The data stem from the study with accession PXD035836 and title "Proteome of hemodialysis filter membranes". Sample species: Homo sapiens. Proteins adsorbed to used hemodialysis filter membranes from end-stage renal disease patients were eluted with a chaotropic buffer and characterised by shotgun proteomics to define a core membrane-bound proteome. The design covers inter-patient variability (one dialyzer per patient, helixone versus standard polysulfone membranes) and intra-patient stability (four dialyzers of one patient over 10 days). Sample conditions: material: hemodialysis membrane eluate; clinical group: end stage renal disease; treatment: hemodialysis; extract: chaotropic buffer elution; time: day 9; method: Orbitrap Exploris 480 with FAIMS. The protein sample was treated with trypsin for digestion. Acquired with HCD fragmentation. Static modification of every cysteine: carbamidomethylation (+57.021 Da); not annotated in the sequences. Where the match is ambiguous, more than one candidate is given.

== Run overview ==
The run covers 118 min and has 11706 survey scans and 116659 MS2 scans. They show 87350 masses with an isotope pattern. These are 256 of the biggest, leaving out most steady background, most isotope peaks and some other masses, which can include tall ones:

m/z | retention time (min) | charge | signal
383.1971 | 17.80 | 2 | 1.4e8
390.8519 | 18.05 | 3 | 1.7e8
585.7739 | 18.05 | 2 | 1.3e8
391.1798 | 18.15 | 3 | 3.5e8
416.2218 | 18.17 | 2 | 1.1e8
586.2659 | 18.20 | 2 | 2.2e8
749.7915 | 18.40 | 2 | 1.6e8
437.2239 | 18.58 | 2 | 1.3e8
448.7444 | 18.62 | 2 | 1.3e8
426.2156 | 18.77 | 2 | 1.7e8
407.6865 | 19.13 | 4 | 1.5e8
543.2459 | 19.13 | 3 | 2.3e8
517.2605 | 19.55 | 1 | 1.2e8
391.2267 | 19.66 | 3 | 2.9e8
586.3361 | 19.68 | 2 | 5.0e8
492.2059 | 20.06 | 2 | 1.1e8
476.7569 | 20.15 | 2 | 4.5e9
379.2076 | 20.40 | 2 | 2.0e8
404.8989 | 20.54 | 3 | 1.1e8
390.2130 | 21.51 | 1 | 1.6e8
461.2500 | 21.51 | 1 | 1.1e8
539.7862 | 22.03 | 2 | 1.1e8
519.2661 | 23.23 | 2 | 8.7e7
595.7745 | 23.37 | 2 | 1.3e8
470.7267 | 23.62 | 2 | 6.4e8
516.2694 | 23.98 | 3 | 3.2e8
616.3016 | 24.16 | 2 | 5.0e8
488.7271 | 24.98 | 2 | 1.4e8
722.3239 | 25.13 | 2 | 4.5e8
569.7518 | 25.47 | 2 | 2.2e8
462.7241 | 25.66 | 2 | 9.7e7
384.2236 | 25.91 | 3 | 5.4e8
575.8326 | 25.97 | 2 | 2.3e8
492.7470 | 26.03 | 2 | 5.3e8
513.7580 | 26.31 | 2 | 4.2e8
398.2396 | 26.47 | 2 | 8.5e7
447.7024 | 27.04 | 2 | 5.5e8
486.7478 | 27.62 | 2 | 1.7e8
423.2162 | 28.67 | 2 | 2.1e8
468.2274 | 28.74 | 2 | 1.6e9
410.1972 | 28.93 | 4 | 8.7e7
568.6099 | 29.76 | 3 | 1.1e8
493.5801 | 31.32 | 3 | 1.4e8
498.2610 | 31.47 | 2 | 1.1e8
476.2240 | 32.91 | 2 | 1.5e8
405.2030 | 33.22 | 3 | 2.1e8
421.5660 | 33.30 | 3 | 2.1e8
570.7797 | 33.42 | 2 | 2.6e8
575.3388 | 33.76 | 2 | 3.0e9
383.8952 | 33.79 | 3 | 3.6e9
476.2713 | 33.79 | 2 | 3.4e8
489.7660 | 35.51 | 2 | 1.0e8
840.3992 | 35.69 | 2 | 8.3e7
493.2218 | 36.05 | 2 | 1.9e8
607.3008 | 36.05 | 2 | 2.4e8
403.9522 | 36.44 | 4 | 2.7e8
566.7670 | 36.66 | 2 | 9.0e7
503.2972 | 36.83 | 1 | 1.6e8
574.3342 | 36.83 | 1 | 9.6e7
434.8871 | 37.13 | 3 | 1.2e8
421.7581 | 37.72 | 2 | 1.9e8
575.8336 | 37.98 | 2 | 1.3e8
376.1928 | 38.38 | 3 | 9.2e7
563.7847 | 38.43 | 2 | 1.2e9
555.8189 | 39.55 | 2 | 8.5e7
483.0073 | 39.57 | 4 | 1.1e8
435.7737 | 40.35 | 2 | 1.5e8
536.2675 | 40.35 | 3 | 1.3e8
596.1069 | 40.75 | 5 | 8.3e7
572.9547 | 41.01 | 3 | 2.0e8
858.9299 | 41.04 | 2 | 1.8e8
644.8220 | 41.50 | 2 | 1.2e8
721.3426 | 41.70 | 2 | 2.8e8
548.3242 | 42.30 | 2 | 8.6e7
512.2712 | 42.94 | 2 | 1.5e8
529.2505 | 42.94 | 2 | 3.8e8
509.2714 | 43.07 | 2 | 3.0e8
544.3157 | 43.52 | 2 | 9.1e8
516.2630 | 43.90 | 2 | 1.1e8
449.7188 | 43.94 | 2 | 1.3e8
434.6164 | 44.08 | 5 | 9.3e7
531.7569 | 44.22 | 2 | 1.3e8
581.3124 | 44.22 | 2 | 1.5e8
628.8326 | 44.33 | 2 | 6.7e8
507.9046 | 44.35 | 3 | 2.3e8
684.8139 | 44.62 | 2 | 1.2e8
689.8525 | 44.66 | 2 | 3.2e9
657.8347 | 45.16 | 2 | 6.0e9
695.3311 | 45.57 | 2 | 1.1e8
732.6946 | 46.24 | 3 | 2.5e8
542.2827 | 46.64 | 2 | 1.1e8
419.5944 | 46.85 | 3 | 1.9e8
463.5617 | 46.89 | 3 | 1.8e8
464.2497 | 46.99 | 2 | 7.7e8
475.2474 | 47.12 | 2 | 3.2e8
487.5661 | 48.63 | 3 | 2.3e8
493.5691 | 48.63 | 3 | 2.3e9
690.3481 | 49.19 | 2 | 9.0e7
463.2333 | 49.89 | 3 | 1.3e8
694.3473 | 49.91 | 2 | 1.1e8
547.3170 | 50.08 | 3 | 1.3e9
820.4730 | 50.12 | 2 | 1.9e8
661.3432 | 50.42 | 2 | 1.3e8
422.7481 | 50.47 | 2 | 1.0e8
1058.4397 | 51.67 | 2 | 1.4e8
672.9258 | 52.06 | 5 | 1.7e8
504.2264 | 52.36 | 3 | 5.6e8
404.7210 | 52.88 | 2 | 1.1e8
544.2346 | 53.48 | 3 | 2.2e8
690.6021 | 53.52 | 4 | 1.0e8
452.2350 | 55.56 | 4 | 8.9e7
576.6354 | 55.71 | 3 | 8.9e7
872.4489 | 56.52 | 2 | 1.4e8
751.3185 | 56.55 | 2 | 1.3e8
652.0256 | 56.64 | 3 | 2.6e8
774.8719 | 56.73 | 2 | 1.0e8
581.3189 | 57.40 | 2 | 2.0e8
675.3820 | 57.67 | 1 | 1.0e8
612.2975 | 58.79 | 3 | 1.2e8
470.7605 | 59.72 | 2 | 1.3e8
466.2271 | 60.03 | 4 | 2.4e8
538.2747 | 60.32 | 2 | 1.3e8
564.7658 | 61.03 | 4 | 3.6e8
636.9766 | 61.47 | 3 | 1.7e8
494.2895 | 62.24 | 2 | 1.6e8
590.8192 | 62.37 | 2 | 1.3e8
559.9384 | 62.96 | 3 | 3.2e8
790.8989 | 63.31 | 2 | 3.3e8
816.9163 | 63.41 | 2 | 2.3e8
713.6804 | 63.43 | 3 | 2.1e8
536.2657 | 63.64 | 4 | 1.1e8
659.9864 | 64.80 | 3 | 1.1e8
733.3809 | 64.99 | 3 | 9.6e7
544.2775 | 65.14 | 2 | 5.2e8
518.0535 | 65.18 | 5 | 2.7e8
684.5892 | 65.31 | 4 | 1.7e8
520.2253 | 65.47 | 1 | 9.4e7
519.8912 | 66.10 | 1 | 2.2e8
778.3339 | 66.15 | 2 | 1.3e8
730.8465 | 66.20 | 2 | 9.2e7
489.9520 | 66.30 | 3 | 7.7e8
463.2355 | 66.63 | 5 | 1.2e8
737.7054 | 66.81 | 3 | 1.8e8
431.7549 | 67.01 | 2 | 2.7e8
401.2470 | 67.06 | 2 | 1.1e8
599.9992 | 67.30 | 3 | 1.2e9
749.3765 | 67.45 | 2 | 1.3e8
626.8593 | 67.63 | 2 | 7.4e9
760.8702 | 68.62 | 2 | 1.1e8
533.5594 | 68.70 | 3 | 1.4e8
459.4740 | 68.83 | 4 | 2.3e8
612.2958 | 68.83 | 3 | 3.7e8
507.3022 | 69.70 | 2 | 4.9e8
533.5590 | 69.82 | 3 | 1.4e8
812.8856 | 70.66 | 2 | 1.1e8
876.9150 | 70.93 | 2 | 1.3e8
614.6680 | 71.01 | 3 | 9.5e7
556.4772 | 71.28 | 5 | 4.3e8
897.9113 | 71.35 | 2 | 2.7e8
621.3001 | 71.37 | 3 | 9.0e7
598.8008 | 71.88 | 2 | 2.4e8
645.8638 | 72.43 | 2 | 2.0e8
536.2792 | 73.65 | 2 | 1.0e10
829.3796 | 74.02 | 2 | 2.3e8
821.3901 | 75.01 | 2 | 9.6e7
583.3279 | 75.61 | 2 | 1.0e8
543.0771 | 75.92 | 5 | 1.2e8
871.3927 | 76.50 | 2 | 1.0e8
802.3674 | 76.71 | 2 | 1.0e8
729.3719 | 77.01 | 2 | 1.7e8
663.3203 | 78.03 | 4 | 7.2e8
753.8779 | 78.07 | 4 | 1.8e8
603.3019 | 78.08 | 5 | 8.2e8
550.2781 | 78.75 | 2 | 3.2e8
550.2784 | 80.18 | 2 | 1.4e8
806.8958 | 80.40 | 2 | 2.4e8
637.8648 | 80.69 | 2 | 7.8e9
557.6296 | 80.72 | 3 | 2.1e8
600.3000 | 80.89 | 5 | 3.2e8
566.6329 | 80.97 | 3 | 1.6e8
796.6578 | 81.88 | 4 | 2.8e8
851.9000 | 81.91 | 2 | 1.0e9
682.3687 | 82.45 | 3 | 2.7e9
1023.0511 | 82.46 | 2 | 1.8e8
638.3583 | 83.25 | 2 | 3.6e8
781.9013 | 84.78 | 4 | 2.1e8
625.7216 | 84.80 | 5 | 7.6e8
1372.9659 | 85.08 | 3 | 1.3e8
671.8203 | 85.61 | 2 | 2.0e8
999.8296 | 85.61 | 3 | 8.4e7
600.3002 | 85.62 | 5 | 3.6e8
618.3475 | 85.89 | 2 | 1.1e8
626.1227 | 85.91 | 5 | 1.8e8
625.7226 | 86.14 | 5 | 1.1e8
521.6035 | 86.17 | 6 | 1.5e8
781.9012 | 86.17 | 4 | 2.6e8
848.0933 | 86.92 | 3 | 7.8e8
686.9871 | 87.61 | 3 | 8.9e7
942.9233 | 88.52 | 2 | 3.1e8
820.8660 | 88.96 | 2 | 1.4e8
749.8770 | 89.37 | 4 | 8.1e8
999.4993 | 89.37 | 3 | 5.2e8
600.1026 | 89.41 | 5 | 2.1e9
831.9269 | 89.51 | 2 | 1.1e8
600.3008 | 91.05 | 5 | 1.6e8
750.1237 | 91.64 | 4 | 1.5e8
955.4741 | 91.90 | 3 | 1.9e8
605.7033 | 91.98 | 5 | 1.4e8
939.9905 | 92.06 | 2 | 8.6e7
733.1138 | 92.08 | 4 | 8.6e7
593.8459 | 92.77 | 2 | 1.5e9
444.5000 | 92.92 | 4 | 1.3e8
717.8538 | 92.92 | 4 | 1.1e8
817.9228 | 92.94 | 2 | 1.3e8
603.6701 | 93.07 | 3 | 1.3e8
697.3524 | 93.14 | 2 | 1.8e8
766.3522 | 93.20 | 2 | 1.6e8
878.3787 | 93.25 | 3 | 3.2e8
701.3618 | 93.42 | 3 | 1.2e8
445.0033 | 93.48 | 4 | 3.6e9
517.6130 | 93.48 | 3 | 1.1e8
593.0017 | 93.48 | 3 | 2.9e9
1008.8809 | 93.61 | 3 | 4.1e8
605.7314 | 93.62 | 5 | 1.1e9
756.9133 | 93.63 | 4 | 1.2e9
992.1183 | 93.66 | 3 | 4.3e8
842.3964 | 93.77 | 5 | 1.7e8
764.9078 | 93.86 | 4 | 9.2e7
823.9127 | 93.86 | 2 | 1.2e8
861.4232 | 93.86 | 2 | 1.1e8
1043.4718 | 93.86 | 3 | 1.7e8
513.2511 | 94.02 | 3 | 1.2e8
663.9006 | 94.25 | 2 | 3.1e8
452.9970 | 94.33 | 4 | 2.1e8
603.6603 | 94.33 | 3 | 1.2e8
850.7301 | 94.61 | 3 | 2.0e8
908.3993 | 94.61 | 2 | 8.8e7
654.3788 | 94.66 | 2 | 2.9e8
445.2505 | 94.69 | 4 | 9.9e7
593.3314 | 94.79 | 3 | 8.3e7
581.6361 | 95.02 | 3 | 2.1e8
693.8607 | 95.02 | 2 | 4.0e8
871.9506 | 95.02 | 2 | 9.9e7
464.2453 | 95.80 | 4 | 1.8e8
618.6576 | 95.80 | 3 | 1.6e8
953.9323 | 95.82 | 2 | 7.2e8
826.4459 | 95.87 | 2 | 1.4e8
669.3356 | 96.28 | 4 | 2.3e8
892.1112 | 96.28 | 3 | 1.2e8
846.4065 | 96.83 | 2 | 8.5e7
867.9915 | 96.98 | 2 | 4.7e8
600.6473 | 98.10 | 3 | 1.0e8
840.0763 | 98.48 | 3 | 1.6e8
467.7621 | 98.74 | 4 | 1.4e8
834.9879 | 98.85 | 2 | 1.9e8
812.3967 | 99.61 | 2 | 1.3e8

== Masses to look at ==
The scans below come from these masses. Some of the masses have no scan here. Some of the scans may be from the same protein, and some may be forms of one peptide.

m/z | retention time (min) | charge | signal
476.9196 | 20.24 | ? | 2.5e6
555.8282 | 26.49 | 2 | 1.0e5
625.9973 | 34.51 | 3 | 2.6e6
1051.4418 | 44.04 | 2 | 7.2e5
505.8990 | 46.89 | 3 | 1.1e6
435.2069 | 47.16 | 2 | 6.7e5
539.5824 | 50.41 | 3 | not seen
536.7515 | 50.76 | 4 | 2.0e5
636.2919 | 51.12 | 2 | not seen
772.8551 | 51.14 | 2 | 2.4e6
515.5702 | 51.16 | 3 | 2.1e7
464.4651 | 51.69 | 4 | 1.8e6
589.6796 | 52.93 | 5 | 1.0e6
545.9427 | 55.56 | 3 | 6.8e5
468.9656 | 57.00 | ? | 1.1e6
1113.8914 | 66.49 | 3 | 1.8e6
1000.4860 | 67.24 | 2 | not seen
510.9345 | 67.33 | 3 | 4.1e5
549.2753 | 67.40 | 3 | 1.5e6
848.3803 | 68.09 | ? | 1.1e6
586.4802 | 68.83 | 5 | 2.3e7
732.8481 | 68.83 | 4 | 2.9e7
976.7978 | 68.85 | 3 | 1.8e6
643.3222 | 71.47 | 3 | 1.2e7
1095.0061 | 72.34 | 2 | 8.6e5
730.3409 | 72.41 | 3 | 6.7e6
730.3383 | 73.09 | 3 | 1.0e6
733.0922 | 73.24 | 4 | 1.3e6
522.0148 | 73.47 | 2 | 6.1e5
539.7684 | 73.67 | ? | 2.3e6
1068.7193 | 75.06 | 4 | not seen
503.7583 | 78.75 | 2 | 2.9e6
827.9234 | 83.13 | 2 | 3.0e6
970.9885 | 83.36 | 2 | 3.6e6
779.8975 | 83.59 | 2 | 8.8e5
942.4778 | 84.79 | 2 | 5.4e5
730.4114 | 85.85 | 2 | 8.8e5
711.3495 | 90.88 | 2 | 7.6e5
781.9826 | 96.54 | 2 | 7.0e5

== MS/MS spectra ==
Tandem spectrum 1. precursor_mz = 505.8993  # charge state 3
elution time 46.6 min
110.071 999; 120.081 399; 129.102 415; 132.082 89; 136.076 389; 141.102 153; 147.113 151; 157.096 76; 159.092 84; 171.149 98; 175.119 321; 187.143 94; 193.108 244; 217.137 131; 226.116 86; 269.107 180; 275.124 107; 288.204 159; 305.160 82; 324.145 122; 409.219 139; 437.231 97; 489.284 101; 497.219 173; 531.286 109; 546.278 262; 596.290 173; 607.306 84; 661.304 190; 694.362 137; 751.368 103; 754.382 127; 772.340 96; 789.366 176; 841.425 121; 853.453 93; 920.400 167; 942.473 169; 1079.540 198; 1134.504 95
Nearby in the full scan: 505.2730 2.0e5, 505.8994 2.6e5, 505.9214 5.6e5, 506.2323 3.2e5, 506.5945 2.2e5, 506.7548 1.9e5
Peaks accounted for: immonium H (110.071), immonium F (120.081), y1 (175.119), b2 (269.107), y3 (409.219), b4 (497.219), y4 (546.278), b5 (596.290), y5 (661.304), y6-NH3 (772.340), y6 (789.366), y7 (920.400), y9 (1134.504)
Peptide: HMLDVMQDHFSR
Reliability: 99%
Protein: Clusterin (CLU, P10909)

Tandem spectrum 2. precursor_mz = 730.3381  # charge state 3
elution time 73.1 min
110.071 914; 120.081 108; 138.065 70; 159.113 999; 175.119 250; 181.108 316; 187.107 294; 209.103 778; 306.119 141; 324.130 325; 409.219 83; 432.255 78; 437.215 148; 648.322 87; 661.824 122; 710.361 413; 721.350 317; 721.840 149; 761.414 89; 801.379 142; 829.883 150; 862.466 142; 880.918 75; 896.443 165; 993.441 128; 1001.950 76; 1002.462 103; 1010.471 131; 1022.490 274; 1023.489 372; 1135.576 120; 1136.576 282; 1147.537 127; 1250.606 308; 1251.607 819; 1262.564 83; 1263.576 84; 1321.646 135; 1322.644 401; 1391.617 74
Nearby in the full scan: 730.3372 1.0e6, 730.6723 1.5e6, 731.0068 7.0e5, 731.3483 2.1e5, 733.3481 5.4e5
Peaks accounted for: immonium H (110.071), immonium F (120.081), a2 (159.113), y1 (175.119), b2 (187.107), y5 (710.361), y12++ (801.379), y13++ (829.883), y6 (896.443), y7-NH3 (993.441), y16++ (1001.950), y7 (1010.471), y8 (1147.537), y9 (1262.564), y9 isotope (1263.576), y10 (1391.617)
Peptide: SVENTGPLEDHNWPQYFR
Reliability: 99%
Protein: Meprin A subunit alpha (MEP1A, Q16819)

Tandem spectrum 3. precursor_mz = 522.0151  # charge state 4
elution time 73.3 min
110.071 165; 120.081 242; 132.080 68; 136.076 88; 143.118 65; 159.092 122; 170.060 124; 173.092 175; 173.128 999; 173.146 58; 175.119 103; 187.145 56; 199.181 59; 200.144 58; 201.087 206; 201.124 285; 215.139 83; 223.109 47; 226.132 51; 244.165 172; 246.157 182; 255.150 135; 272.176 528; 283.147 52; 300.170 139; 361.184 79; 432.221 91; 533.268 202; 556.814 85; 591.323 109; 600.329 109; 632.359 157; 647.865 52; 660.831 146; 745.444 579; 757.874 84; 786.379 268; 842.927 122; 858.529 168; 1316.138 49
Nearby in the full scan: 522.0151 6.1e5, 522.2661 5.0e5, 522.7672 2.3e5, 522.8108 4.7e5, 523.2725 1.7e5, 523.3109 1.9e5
Peaks accounted for: immonium H (110.071), immonium F (120.081), a2 (173.128), y1 (175.119), b2 (201.124), a3 (244.165), y10++ (660.831), y12++ (757.874), y13++ (786.379), y14++ (842.927)
Peptide: SLAELGGHLDQ(+0.98)QVEEFRR
Reliability: 40%
Alternative assignments: SLAELGGHLDQQ(+0.98)VEEFRR, 40%
The site of the modification is ambiguous.
Protein: Apolipoprotein A-IV (APOA4, P06727)

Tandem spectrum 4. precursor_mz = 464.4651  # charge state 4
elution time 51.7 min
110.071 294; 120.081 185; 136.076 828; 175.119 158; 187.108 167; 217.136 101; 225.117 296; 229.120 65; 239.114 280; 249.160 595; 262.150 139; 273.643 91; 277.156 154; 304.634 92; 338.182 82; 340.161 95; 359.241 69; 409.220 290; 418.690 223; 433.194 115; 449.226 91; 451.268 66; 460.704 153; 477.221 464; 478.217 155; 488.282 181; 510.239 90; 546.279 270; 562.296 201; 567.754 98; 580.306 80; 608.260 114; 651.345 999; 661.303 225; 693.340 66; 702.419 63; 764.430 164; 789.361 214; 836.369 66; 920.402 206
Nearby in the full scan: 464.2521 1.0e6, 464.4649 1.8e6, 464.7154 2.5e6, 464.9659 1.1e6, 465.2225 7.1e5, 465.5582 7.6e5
Against scan 1, the neutral mass is about 339.16 Da heavier. Shared peaks include scan 1's y1, y3, y4, y5, y6 and y7. Shifted by that mass: that scan's b2 to 608.260 (b5 here), b4 to 836.369 (b7 here).
Peaks accounted for: immonium H (110.071), immonium F (120.081), y1 (175.119), LD internal (229.120), b4++ (239.114), y2 (262.150), y4++ (273.643), b5++ (304.634), b3 (340.161), y3 (409.220), b7++ (418.690), a4 (449.226), y7++ (460.704), b4 (477.221), y8++ (510.239), y4 (546.279), y9++ (567.754), b5 (608.260), y5 (661.303), y6 (789.361), b7 (836.369), y7 (920.402)
Peptide: QQT(-18.01)HMLDVMQDHFSR
Reliability: 75%
Protein: Clusterin (CLU, P10909), if the peptide is right

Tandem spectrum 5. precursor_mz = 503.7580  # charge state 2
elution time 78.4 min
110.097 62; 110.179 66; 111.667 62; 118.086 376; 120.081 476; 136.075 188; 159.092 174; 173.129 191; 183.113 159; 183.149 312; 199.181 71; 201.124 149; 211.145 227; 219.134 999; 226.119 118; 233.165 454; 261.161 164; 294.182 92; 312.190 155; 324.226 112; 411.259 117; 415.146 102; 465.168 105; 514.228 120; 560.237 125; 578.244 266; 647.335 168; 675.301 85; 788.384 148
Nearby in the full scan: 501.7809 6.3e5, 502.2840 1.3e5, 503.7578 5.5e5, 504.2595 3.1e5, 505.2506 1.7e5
Peaks accounted for: y1 (118.086), immonium F (120.081), PI-CO internal (183.149), y2-H2O (201.124), PI internal (211.145), y2 (219.134), a2 (233.165), b2 (261.161), PIT-H2O internal (294.182), PIT internal (312.190), y4-H2O (411.259), DSDP internal (415.146), b5-H2O (560.237), b5 (578.244), b6 (675.301), b7 (788.384)
Peptide: LFDSDPITV
Reliability: 99%
Protein: Clusterin (CLU, P10909)

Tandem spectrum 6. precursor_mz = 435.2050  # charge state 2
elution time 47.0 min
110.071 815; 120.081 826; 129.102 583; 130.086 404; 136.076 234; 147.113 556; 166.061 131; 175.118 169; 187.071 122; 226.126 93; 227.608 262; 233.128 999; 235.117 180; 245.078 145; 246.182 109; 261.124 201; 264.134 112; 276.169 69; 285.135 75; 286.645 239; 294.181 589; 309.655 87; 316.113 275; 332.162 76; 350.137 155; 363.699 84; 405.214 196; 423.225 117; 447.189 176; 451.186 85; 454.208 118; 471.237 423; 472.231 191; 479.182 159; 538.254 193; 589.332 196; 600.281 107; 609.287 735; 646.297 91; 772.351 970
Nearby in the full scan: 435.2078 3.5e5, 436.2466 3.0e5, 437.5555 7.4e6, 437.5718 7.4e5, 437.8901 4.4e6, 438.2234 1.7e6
Peaks accounted for: immonium F (120.081), y1-H2O (129.102), y1-NH3 (130.086), immonium Y (136.076), y1 (147.113), AD internal (187.071), a2 (233.128), DE internal (245.078), b2 (261.124), y2-H2O (276.169), y2 (294.181), ADE internal (316.113), b3 (332.162), YAD internal (350.137), y3-H2O (405.214), y3 (423.225), b4 (447.189), YADE internal (479.182), y4 (538.254), y5 (609.287), y6 (772.351)
Peptide: PYADEFK
Reliability: 99%
Protein: Apolipoprotein A-IV (APOA4, P06727)

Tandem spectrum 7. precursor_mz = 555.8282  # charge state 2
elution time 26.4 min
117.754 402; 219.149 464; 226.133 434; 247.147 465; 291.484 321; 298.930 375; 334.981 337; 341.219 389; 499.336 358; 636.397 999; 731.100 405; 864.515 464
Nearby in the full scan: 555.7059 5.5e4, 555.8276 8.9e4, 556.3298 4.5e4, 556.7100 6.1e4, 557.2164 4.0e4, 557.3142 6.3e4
Peaks accounted for: a2 (219.149), b2 (247.147), y4 (499.336), y5 (636.397), y7 (864.515)
Peptide: VFEVHVRPK
Reliability: 90%
Protein: Intercellular adhesion molecule 2 (ICAM2, P13598)

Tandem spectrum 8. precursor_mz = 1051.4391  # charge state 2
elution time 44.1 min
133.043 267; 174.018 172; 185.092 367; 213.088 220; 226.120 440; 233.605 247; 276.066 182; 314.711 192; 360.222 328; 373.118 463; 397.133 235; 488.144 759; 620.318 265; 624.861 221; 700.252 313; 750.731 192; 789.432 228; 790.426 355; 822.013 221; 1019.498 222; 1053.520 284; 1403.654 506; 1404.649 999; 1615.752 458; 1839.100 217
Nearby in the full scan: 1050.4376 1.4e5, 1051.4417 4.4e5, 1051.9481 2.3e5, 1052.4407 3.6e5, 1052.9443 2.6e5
Peaks accounted for: immonium C(cam) (133.043), a2 (185.092), b2 (213.088), y3 (360.222), b3 (373.118), b4 (488.144), y7 (789.432), y12 (1403.654)
Peptide: DPCDPNPCQNDGICVNVK
Reliability: 90%
Protein: Meprin A subunit alpha (MEP1A, Q16819)

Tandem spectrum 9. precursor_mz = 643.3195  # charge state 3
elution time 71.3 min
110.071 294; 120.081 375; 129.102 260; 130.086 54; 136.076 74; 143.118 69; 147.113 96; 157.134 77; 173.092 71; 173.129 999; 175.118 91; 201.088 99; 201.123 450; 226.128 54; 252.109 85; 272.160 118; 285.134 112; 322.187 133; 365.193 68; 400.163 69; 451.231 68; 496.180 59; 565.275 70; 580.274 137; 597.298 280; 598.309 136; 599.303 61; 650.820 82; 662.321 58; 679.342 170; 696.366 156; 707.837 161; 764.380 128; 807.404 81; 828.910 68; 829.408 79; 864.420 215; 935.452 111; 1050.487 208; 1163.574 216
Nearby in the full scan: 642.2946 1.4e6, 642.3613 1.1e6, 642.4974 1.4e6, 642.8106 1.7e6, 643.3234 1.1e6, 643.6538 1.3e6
Peaks accounted for: immonium H (110.071), immonium F (120.081), AE-CO internal (173.092), a2 (173.129), y1 (175.118), AE internal (201.088), b2 (201.123), GGH internal (252.109), b3 (272.160), y2 (322.187), LGGH internal (365.193), y3 (451.231), y4 (580.274), y10++ (650.820), y5-NH3 (662.321), y5 (679.342), y12++ (707.837), y13++ (764.380), y6 (807.404), y14++ (828.910), y14++ isotope (829.408), y15++ (864.420), y7 (935.452), y8 (1050.487), y9 (1163.574)
Peptide: SLAELGGHLDQQVEEFR
Reliability: 99%
Protein: Apolipoprotein A-IV (APOA4, P06727)

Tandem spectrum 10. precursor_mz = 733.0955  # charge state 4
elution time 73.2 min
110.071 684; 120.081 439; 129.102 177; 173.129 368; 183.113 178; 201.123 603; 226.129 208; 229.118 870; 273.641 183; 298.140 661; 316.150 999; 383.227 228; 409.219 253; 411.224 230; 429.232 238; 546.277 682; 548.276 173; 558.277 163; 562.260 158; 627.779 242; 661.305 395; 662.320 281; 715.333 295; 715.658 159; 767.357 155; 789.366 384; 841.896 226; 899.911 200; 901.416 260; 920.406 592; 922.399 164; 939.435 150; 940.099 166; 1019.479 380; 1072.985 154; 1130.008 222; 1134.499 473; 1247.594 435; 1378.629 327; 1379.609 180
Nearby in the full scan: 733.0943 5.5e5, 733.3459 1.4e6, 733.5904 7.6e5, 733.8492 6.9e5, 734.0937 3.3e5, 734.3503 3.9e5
Peaks accounted for: immonium H (110.071), immonium F (120.081), a2 (201.123), b2 (229.118), y4++ (273.641), b3-H2O (298.140), b3 (316.150), y3 (409.219), b4-H2O (411.224), b4 (429.232), y4 (546.277), y5 (661.305), y17+++ (715.658), b13-H2O++ (767.357), y6 (789.366), b14++ (841.896), y7 (920.406), y23+++ (939.435), y8 (1019.479), y17++ (1072.985), y18++ (1130.008), y9 (1134.499), y10 (1247.594), y11 (1378.629)
Peptide: IDSLLENDRQQ(+0.98)THMLDVMQDHFSR
Reliability: 35%
Alternative assignments: IDSLLENDRQ(+0.98)QTHMLDVMQDHFSR, 35%; IDSLLEN(+0.98)DRQQTHMLDVMQDHFSR, 25%
The site of the modification is ambiguous.
Protein: Clusterin (CLU, P10909)

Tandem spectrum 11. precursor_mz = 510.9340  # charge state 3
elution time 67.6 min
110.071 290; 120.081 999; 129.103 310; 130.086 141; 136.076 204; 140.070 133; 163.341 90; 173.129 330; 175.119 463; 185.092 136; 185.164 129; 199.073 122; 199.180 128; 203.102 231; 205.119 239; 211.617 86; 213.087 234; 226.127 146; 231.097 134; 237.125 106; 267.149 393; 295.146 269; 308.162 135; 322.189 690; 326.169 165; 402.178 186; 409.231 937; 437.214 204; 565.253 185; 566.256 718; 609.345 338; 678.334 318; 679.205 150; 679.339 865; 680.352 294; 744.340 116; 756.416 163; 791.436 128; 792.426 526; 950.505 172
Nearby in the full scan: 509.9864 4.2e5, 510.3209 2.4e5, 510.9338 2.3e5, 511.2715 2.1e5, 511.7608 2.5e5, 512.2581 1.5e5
Peaks accounted for: immonium H (110.071), immonium F (120.081), immonium Y (136.076), y1 (175.119), y3++ (205.119), a2 (237.125), b3 (402.178), y3 (409.231), y5 (609.345), b5 (678.334), y6 (756.416)
Peptide: TYHYLPFSLPHR
Reliability: 99%
Protein: Clusterin (CLU, P10909)

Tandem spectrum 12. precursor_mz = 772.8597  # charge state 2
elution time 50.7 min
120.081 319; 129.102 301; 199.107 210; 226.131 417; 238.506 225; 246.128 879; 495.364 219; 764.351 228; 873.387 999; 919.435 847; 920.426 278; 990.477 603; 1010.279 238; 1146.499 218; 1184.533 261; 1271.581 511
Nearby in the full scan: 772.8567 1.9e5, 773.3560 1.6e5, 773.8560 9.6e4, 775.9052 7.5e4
Peaks accounted for: immonium F (120.081), a2 (246.128), precursor-NH3++ (764.351), y7 (919.435), b8 (920.426), y8 (990.477), b10 (1184.533), y11 (1271.581)
Peptide: CISGHAFFYTGER
Reliability: 90%
Protein: Meprin A subunit alpha (MEP1A, Q16819)

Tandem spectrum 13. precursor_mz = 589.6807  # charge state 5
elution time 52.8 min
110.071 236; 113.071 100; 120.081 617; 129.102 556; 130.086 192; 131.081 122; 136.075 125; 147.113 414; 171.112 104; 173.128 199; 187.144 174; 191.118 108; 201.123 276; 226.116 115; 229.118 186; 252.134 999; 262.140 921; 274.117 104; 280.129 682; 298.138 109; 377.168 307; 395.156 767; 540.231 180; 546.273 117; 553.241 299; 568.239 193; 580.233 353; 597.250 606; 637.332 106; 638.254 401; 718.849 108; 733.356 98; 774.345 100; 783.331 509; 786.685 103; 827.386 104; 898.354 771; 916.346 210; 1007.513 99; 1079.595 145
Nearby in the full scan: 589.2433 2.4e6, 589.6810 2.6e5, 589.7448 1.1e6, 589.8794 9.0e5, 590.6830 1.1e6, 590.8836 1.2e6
Peaks accounted for: nothing assigned
Peptide: unknown

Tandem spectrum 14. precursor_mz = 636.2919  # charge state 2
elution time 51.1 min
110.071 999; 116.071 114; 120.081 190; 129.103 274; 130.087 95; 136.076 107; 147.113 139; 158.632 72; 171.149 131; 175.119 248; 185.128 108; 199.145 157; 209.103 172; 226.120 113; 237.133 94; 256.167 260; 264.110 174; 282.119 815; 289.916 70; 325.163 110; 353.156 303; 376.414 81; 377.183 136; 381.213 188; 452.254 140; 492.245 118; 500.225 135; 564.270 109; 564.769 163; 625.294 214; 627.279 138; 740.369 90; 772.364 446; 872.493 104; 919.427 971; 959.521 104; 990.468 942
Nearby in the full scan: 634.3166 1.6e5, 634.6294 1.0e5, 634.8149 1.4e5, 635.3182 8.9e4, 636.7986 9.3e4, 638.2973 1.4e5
Peaks accounted for: immonium H (110.071), immonium F (120.081), immonium Y (136.076), y1 (175.119), HA internal (209.103), b3-H2O (264.110), b3 (282.119), a4 (325.163), b4 (353.156), b5 (500.225), y9++ (564.270), y5 (625.294), y6 (772.364), y7 (919.427), y8 (990.468)
Peptide: SGHAFFYTGER
Reliability: 99%
Protein: Meprin A subunit alpha (MEP1A, Q16819)

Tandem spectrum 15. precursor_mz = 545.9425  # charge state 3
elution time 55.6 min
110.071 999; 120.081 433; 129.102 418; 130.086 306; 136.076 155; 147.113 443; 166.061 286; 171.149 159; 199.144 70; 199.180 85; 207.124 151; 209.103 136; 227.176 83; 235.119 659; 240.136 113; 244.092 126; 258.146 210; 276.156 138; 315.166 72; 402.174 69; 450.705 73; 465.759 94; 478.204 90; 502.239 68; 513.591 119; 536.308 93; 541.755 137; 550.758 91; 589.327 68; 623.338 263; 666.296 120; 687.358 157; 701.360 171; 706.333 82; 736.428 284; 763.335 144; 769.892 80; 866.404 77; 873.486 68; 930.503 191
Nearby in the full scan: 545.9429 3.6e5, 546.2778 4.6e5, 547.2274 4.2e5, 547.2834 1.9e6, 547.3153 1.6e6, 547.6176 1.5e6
Peaks accounted for: immonium H (110.071), immonium F (120.081), y1-H2O (129.102), y1-NH3 (130.086), y1 (147.113), a2 (207.124), HA internal (209.103), b2 (235.119), AGD internal (244.092), y2-H2O (258.146), y2 (276.156), b9++ (450.705), y8++ (465.759), b5 (478.204), y14+++ (513.591), y4 (536.308), b11-H2O++ (541.755), b11++ (550.758), y5 (623.338), y13++ (701.360), y6 (736.428), b8 (763.335), y14++ (769.892), y7 (873.486), y8 (930.503)
Peptide: PHAGDVEGHLSFLEK
Reliability: 99%
Protein: Apolipoprotein A-IV (APOA4, P06727)

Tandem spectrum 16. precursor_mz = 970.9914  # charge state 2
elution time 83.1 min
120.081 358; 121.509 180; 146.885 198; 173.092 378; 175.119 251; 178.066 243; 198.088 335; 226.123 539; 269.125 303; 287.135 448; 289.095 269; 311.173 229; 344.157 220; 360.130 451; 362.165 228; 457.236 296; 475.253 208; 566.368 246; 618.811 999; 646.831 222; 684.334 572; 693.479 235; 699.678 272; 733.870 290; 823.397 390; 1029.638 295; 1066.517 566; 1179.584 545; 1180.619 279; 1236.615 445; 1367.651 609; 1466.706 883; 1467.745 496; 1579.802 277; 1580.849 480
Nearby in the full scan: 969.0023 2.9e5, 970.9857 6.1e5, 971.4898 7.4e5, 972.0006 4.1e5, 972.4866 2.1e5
Peaks accounted for: TA internal (173.092), y4-H2O (287.135), b2 (289.095), y5-H2O (344.157), b3 (360.130), y5 (362.165), y6-H2O (457.236), y6 (475.253), b12++ (618.811), b13++ (684.334), b14++ (733.870), b7 (823.397), b10 (1066.517), b11 (1179.584), b12 (1236.615), b13 (1367.651), b14 (1466.706), b15 (1579.802)
Peptide: CQAVQVHGSVLGMVIGGTAG
Reliability: 90%
Protein: Meprin A subunit alpha (MEP1A, Q16819)

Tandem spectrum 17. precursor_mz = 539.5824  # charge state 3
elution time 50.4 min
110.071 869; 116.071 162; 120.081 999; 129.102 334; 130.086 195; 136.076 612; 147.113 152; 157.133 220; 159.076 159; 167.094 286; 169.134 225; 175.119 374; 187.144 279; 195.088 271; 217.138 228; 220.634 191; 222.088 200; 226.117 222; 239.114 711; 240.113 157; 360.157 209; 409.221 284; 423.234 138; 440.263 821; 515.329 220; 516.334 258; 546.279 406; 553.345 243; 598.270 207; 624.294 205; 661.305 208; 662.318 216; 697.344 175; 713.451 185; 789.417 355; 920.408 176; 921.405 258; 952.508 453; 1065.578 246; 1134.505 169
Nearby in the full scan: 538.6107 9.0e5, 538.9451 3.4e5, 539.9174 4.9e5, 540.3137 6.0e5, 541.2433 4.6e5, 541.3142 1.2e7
Against scan 1, this peptide measures about 101.05 Da heavier. Shared peaks include that scan's y1, y3, y4, y5, y7 and y9. Moved by the same mass: that scan's b4 to 598.270 (b5 here), b5 to 697.344 (b6 here).
Peaks accounted for: immonium H (110.071), immonium F (120.081), y1 (175.119), b2 (239.114), MLD internal (360.157), y3 (409.221), y4 (546.279), b5 (598.270), y10++ (624.294), y5 (661.305), b6 (697.344), y7 (920.408), y9 (1134.505)
Peptide: THMLDVMQDHFSR
Reliability: 99%
Protein: Clusterin (CLU, P10909)

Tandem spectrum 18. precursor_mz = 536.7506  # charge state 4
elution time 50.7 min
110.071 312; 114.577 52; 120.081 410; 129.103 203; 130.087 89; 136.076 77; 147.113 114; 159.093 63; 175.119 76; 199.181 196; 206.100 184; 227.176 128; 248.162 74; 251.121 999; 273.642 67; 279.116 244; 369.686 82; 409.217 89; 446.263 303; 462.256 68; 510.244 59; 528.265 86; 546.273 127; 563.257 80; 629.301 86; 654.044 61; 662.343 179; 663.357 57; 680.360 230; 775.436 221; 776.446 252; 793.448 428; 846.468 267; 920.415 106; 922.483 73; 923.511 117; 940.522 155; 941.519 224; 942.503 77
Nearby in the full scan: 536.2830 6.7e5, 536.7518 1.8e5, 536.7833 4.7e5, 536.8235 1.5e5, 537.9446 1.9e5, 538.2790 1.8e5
Relative to scan 17, the neutral mass is about 527.25 Da heavier. Shared peaks include scan 17's y1, y3, y4 and y7.
Peaks accounted for: immonium H (110.071), immonium F (120.081), y1 (175.119), y4++ (273.642), y3 (409.217), y8++ (510.244), y4-H2O (528.265), y4 (546.273), b9++ (563.257), b5 (629.301), y7 (920.415)
Peptide: DRQQTHMLDVMQDHFSR
Reliability: 90%
Protein: Clusterin (CLU, P10909)

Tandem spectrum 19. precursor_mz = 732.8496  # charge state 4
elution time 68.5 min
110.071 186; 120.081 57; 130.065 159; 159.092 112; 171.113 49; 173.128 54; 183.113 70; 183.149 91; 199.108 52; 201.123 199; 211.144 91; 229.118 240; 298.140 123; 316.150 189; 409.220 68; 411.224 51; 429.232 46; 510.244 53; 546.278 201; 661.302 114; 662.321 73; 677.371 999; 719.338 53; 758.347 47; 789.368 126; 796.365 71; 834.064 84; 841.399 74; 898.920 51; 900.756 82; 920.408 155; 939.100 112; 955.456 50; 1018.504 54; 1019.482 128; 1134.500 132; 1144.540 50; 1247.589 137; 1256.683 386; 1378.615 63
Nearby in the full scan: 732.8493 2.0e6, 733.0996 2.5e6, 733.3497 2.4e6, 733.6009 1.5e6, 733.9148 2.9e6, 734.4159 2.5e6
Relative to scan 18, the neutral mass is about 784.40 Da heavier. Recurring here: scan 18's y3, y4, y7 and y8++. Moved by the same mass, divided by the ion's charge: scan 18's b9++ to 955.456 (b16++ here).
Peaks accounted for: immonium H (110.071), immonium F (120.081), a2 (201.123), b2 (229.118), b3-H2O (298.140), b3 (316.150), y3 (409.220), b4-H2O (411.224), b4 (429.232), y8++ (510.244), y4 (546.278), y5 (661.302), y12++ (758.347), y6 (789.368), y19+++ (796.365), y20+++ (834.064), b14++ (841.399), y22+++ (900.756), y7 (920.408), y23+++ (939.100), b16++ (955.456), y8 (1019.482), y9 (1134.500), y10 (1247.589), y11 (1378.615)
Peptide: IDSLLENDRQQTHMLDVMQDHFSR
Reliability: 99%
Protein: Clusterin (CLU, P10909)

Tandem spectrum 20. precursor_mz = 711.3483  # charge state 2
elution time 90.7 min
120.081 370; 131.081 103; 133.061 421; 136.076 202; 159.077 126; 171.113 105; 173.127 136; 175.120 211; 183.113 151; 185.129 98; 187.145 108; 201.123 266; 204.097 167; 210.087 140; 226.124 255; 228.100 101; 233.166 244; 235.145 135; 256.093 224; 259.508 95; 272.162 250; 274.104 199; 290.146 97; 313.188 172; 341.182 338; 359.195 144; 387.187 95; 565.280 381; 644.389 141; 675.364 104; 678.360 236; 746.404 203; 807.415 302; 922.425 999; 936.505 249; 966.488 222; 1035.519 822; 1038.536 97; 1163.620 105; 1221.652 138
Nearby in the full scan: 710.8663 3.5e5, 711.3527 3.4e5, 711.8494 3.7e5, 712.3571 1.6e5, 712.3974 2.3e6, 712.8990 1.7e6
Peaks accounted for: immonium F (120.081), a2 (131.081), b2 (159.077), y1 (175.120), b3-H2O (256.093), b3 (274.104), y2 (290.146), a4 (359.195), b4 (387.187), y4 (565.280), y5 (678.360), y6 (807.415), y7 (922.425), y8 (1035.519)
Peptide: ASS(+27.99)IIDELFQDR
Reliability: 80%
Protein: Clusterin (CLU, P10909), if the peptide is right

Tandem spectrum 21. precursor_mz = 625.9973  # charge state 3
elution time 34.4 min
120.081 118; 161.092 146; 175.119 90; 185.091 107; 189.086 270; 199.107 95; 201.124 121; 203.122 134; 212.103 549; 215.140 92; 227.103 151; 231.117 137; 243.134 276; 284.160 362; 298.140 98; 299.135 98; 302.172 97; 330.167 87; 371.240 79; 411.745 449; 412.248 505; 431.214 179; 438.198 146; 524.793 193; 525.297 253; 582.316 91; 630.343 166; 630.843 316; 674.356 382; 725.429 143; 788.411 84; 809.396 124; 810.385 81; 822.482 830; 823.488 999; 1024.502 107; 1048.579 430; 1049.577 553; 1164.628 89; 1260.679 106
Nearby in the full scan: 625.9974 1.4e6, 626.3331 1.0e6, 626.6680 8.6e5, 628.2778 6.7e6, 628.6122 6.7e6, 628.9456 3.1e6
Peaks accounted for: a2 (161.092), y1 (175.119), b2 (189.086), b3-H2O (284.160), SPN internal (299.135), b3 (302.172), SLE internal (330.167), y3 (371.240), y7++ (411.745), b4 (431.214), PNPE internal (438.198), y9++ (524.793), y9++ isotope (525.297), y11++ (630.343), y6 (725.429), y7 (822.482), y9 (1048.579), y9 isotope (1049.577)
Peptide: TSLEVSPNPEPPEKPVR
Reliability: 99%
Protein: Bridging integrator 2 (BIN2, Q9UBW5)

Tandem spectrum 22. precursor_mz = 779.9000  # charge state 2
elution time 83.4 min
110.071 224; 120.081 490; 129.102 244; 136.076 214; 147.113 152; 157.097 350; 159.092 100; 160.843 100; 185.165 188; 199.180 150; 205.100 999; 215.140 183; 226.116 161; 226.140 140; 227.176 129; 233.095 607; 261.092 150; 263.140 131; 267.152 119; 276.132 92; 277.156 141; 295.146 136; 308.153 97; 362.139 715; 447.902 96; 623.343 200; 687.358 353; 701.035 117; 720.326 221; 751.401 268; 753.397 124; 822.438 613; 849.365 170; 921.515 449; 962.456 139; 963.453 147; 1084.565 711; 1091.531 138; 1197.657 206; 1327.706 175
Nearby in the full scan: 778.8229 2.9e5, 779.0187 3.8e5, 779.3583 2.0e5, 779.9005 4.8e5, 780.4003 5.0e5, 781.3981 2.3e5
Peaks accounted for: immonium F (120.081), y1-H2O (129.102), immonium Y (136.076), y1 (147.113), a2 (205.100), b2 (233.095), ME internal (261.092), YV internal (263.140), IY internal (277.156), b3 (362.139), y5 (623.343), y6 (751.401), y7 (822.438), y8 (921.515), y9 (1084.565), y10 (1197.657)
Peptide: TMEIYVAQFSEIK
Reliability: 99%
Protein: Bridging integrator 2 (BIN2, Q9UBW5)

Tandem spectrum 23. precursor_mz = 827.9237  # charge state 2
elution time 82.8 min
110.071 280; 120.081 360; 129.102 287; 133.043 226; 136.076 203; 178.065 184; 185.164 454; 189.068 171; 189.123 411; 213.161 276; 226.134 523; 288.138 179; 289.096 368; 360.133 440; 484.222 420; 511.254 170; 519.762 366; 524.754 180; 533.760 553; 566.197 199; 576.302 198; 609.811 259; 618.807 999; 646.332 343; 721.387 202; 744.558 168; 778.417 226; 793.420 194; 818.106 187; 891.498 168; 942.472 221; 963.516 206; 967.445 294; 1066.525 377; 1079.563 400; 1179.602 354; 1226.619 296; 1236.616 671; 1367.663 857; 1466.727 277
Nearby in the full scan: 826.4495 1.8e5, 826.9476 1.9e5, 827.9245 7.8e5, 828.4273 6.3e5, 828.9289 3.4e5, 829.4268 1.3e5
Relative to scan 16, the neutral mass is about 286.14 Da lighter. The peaks in common include that scan's b2, b3, b10, b11, b12, b12++, b13 and b14. Moved by the same mass: scan 16's y6 to 189.123 (y2 here).
Peaks accounted for: immonium H (110.071), a1 (133.043), VL-CO internal (185.164), GM internal (189.068), y2 (189.123), VL internal (213.161), GMV internal (288.138), b2 (289.096), b3 (360.133), b9++ (484.222), b10-H2O++ (524.754), b10++ (533.760), b12-H2O++ (609.811), b12++ (618.807), b9 (967.445), b10 (1066.525), b11 (1179.602), b12 (1236.616), b13 (1367.663), b14 (1466.727)
Peptide: CQAVQVHGSVLGMVIG
Reliability: 99%
Protein: Meprin A subunit alpha (MEP1A, Q16819)

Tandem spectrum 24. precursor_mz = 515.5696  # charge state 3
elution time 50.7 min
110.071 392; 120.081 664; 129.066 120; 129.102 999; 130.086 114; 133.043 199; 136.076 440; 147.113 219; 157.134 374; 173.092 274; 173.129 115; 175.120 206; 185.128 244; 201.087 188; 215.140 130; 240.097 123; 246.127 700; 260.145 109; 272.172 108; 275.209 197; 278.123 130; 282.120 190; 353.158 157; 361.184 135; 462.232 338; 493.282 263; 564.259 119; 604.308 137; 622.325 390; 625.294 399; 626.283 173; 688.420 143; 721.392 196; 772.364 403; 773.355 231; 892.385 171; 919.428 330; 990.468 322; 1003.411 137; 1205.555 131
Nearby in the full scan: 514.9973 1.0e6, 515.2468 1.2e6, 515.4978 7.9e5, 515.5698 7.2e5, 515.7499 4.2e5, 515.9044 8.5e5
Compared with scan 14, the neutral mass is about 273.12 Da heavier. The peaks in common include that scan's y1, y5, y6, y7, y8 and y9++. Moved by the same mass: scan 14's b4 to 626.283 (b6 here), b5 to 773.355 (b7 here).
Peaks accounted for: immonium H (110.071), immonium F (120.081), a1 (133.043), immonium Y (136.076), y1 (175.120), a2 (246.127), b5++ (278.123), SGH internal (282.120), SGHA internal (353.158), y3 (361.184), y4 (462.232), y9++ (564.259), y5 (625.294), b6 (626.283), y6 (772.364), b7 (773.355), y7 (919.428), y8 (990.468)
Peptide: CISGHAFFYTGER
Reliability: 99%
Protein: Meprin A subunit alpha (MEP1A, Q16819)

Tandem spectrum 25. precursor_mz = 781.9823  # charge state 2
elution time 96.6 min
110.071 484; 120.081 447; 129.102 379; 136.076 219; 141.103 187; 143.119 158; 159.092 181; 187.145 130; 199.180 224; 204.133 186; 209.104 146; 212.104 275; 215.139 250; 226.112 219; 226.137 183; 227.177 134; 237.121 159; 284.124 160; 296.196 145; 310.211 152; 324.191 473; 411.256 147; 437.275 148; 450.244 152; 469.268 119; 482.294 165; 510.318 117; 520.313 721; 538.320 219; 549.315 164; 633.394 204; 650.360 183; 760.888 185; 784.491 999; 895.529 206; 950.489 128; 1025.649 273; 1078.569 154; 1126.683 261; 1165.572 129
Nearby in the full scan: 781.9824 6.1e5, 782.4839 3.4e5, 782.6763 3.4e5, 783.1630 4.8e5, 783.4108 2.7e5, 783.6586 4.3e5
Peaks accounted for: y1-H2O (129.102), LT-CO internal (187.145), IL-CO internal (199.180), y2 (204.133), LT internal (215.139), IL internal (227.177), a3 (296.196), b3 (324.191), PTLV internal (411.256), b4 (437.275), PTLVA internal (482.294), b5-H2O (520.313), b5 (538.320), b6-H2O (633.394), y8 (784.491), y9-NH3 (895.529), y11 (1126.683)
Peptide: (-17.03)-QVILTLQPTLVAVGK
Reliability: 90%
Protein: Intercellular adhesion molecule 2 (ICAM2, P13598)

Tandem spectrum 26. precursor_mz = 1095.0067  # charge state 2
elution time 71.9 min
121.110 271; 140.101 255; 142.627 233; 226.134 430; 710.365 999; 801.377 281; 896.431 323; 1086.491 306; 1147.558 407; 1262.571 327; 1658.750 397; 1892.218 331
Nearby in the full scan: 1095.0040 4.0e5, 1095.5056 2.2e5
The same neutral mass as scan 2, at another charge. Recurring here: that scan's y5, y6, y8, y9 and y12++.
Peaks accounted for: y5 (710.365), y12++ (801.377), y6 (896.431), precursor-NH3++ (1086.491), y8 (1147.558), y9 (1262.571), y13 (1658.750)
Peptide: SVENTGPLEDHNWPQYFR
Reliability: 90%
Protein: Meprin A subunit alpha (MEP1A, Q16819)

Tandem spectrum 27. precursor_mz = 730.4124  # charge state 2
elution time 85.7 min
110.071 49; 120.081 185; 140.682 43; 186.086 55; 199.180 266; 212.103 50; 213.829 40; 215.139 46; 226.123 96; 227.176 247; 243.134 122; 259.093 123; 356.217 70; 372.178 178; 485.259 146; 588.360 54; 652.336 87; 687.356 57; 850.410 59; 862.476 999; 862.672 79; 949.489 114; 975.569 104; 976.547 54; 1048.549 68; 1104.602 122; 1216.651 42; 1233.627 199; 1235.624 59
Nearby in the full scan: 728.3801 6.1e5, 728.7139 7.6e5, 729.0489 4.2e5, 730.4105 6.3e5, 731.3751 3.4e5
Peaks accounted for: a2 (199.180), LE-CO internal (215.139), b2 (227.176), LE internal (243.134), EE internal (259.093), b3 (356.217), LEE internal (372.178), b4 (485.259), y5 (652.336), y7 (862.476), y8 (975.569), y9 (1104.602), y10 (1233.627)
Peptide: LLEELPILYNSR
Reliability: 90%
Protein: Bridging integrator 2 (BIN2, Q9UBW5)

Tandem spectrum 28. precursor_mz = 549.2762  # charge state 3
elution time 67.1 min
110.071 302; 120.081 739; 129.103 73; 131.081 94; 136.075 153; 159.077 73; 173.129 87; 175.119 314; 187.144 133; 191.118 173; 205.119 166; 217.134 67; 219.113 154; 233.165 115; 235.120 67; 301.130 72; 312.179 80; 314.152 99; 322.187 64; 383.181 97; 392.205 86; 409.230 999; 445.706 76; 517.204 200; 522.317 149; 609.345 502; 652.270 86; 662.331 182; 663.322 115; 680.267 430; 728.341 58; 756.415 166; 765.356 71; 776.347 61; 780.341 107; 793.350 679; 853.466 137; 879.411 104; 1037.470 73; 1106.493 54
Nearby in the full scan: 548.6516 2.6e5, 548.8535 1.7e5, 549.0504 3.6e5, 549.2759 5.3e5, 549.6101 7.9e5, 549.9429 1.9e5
Against scan 11, this peptide measures about 115.03 Da heavier. Recurring here: that scan's y1, y3, y3++, y5 and y6. Shifted by that mass: that scan's b3 to 517.204 (b4 here), b5 to 793.350 (b6 here).
Peaks accounted for: immonium H (110.071), immonium F (120.081), immonium Y (136.075), y1 (175.119), y3++ (205.119), PH internal (235.120), YH internal (301.130), y2 (312.179), y3-NH3 (392.205), y3 (409.230), b7++ (445.706), b4 (517.204), y4 (522.317), y5 (609.345), a5 (652.270), b5 (680.267), y6 (756.415), a6 (765.356), b6 (793.350), y7 (853.466), b8 (1037.470), b9-H2O (1106.493)
Peptide: DTYHYLPFSLPHR
Reliability: 99%
Protein: Clusterin (CLU, P10909)

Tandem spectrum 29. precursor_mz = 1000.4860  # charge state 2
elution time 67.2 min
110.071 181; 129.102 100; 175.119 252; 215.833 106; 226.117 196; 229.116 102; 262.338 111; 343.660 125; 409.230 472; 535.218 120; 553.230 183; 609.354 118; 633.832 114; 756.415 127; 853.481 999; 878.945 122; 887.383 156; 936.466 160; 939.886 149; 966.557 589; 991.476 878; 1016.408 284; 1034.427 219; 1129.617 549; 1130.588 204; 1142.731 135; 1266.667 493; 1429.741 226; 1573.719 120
Against scan 28, the neutral mass is about 354.15 Da heavier. Recurring here: that scan's y1, y3, y5, y6 and y7. Shifted by that mass: scan 28's b5 to 1034.427 (b8 here).
Peaks accounted for: immonium H (110.071), y1 (175.119), PQ internal (226.117), y3 (409.230), b5-H2O (553.230), y5 (609.354), y10++ (633.832), y6 (756.415), y7 (853.481), y8 (966.557), precursor-H2O++ (991.476), b8-H2O (1016.408), b8 (1034.427), y9 (1129.617), y10 (1266.667), y11 (1429.741), b13-H2O (1573.719)
Peptide: EPQDTYHYLPFSLPHR
Reliability: 99%
Protein: Clusterin (CLU, P10909)

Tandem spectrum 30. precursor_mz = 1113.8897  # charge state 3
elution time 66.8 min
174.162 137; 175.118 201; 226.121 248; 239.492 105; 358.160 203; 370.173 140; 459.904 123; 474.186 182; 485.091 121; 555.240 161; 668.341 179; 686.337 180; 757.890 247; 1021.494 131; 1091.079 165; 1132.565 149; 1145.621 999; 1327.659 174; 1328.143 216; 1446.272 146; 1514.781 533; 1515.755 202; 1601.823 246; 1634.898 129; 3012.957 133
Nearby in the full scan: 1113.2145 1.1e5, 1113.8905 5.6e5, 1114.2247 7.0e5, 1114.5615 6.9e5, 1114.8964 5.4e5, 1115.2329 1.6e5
Peaks accounted for: y1 (175.118), QP internal (226.121), EEV internal (358.160), PSGQ internal (370.173), b4 (474.186), b5-H2O (555.240), b6 (686.337), y15++ (757.890), y23++ (1091.079), y24-H2O++ (1132.565), y11 (1145.621), y28++ (1327.659), y15 (1514.781), y16 (1601.823)
Peptide: SQEEVLPSSTTPSPGGALSPSGQPSSSATEVVLR
Reliability: 60%
Protein: Bridging integrator 2 (BIN2, Q9UBW5), if the peptide is right

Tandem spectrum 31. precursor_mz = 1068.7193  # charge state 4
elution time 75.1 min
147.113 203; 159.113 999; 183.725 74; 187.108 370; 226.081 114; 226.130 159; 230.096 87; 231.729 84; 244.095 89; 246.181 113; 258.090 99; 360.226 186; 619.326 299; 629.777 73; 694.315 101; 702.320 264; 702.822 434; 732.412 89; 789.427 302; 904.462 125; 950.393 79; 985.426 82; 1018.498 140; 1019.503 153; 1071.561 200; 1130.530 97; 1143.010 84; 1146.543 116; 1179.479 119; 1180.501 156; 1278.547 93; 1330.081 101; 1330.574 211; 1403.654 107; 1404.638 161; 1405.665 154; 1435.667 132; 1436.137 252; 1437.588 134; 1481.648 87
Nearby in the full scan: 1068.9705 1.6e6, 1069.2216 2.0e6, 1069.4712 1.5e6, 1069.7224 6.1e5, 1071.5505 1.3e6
Against scan 8, the neutral mass is about 2169.98 Da heavier. Recurring here: that scan's y3, y7 and y12.
Peaks accounted for: y1 (147.113), a2 (159.113), b2 (187.108), EN-H2O internal (226.081), PC-CO internal (230.096), EN internal (244.095), y2 (246.181), PC internal (258.090), y3 (360.226), y5 (619.326), y12++ (702.320), y12++ isotope (702.822), y6 (732.412), y7 (789.427), y8 (904.462), y17-NH3++ (985.426), y9 (1018.498), y9 isotope (1019.503), y10 (1146.543), y12 (1403.654), y24-NH3++ (1481.648)
Peptide: SVENTGPLEDHNWPQYFRDPCDPNPCQNDGICVNVK
Reliability: 90%
Protein: Meprin A subunit alpha (MEP1A, Q16819)

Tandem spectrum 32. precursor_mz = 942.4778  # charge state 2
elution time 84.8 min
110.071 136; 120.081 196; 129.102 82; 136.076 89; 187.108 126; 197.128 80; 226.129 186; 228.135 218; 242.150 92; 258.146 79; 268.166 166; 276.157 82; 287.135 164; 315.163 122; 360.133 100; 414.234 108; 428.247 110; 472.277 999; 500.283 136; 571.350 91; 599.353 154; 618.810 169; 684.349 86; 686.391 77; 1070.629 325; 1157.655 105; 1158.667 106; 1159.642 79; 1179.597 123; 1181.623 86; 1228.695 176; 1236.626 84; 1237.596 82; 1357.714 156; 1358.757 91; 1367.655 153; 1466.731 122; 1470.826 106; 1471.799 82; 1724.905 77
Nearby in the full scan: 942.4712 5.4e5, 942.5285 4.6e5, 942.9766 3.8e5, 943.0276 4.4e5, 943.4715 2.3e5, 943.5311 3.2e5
Relative to scan 16, this peptide measures about 57.03 Da lighter. Shared peaks include scan 16's b3, b11, b12, b12++, b13 and b14.
Peaks accounted for: immonium H (110.071), y4-H2O (287.135), b3 (360.133), b12++ (618.810), b11 (1179.597), b12 (1236.626), b13 (1367.655), b14 (1466.731)
Peptide: CQAVQVHGSVLGMVIGGTA
Reliability: 80%
Protein: Meprin A subunit alpha (MEP1A, Q16819), if the peptide is right

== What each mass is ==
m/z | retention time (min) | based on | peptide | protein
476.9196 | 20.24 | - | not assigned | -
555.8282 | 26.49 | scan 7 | VFEVHVRPK | ICAM2
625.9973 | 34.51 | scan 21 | TSLEVSPNPEPPEKPVR | BIN2
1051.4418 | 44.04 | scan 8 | DPCDPNPCQNDGICVNVK | MEP1A
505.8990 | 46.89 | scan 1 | HMLDVMQDHFSR | CLU
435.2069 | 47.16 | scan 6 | PYADEFK | APOA4
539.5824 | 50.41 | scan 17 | THMLDVMQDHFSR | CLU
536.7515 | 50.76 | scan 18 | DRQQTHMLDVMQDHFSR | CLU
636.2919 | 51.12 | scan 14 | SGHAFFYTGER | MEP1A
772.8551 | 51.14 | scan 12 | CISGHAFFYTGER | MEP1A
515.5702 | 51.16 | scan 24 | CISGHAFFYTGER | MEP1A
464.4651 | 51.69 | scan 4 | QQT(-18.01)HMLDVMQDHFSR (uncertain) | CLU, if the peptide is right
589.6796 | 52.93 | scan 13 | not assigned | -
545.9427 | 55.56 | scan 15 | PHAGDVEGHLSFLEK | APOA4
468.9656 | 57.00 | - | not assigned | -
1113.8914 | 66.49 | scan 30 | SQEEVLPSSTTPSPGGALSPSGQPSSSATEVVLR (uncertain) | BIN2, if the peptide is right
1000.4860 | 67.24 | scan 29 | EPQDTYHYLPFSLPHR | CLU
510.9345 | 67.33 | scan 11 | TYHYLPFSLPHR | CLU
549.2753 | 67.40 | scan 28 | DTYHYLPFSLPHR | CLU
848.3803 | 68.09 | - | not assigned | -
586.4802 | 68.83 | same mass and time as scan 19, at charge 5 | IDSLLENDRQQTHMLDVMQDHFSR | CLU
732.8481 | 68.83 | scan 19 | IDSLLENDRQQTHMLDVMQDHFSR | CLU
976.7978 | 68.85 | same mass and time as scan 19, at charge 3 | IDSLLENDRQQTHMLDVMQDHFSR | CLU
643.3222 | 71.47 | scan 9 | SLAELGGHLDQQVEEFR | APOA4
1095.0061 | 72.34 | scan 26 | SVENTGPLEDHNWPQYFR | MEP1A
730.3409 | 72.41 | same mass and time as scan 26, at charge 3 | SVENTGPLEDHNWPQYFR | MEP1A
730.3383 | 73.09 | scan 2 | SVENTGPLEDHNWPQYFR | MEP1A
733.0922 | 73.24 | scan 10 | IDSLLENDRQQ(+0.98)THMLDVMQDHFSR (site uncertain) | CLU
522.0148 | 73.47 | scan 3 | SLAELGGHLDQ(+0.98)QVEEFRR (site uncertain) | APOA4
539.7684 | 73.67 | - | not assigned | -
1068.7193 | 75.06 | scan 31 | SVENTGPLEDHNWPQYFRDPCDPNPCQNDGICVNVK | MEP1A
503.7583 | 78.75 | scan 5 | LFDSDPITV | CLU
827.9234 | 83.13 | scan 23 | CQAVQVHGSVLGMVIG | MEP1A
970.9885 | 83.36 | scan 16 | CQAVQVHGSVLGMVIGGTAG | MEP1A
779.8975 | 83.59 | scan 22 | TMEIYVAQFSEIK | BIN2
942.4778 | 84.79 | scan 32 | CQAVQVHGSVLGMVIGGTA (uncertain) | MEP1A, if the peptide is right
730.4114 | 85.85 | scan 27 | LLEELPILYNSR | BIN2
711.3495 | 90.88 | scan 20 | ASS(+27.99)IIDELFQDR (uncertain) | CLU, if the peptide is right
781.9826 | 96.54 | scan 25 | (-17.03)-QVILTLQPTLVAVGK | ICAM2

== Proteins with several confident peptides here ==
- Scans 1, 5, 10, 11, 17, 18, 19, 28 and 29: 8 peptides of Clusterin (CLU, P10909). These scans cover residues 159-182, 199-214 and 409-417 of its 449 residues. Scans 4 and 20 may belong here too.
- Scans 2, 8, 12, 14, 16, 23, 24, 26 and 31: 7 peptides of Meprin A subunit alpha (MEP1A, Q16819). These scans cover residues 654-689 and 696-728 of its 746 residues. Scan 32 may belong here too.
- Scans 3, 6, 9 and 15: 4 peptides of Apolipoprotein A-IV (APOA4, P06727). These scans cover residues 203-209, 288-305 and 331-345 of its 396 residues.
- Scans 7 and 25: 2 peptides of Intercellular adhesion molecule 2 (ICAM2, P13598). These scans cover residues 26-34 and 114-128 of its 275 residues.
- Scans 21, 22 and 27: 3 peptides of Bridging integrator 2 (BIN2, Q9UBW5). These scans cover residues 124-136, 191-202 and 461-477 of its 565 residues. Scan 30 may belong here too.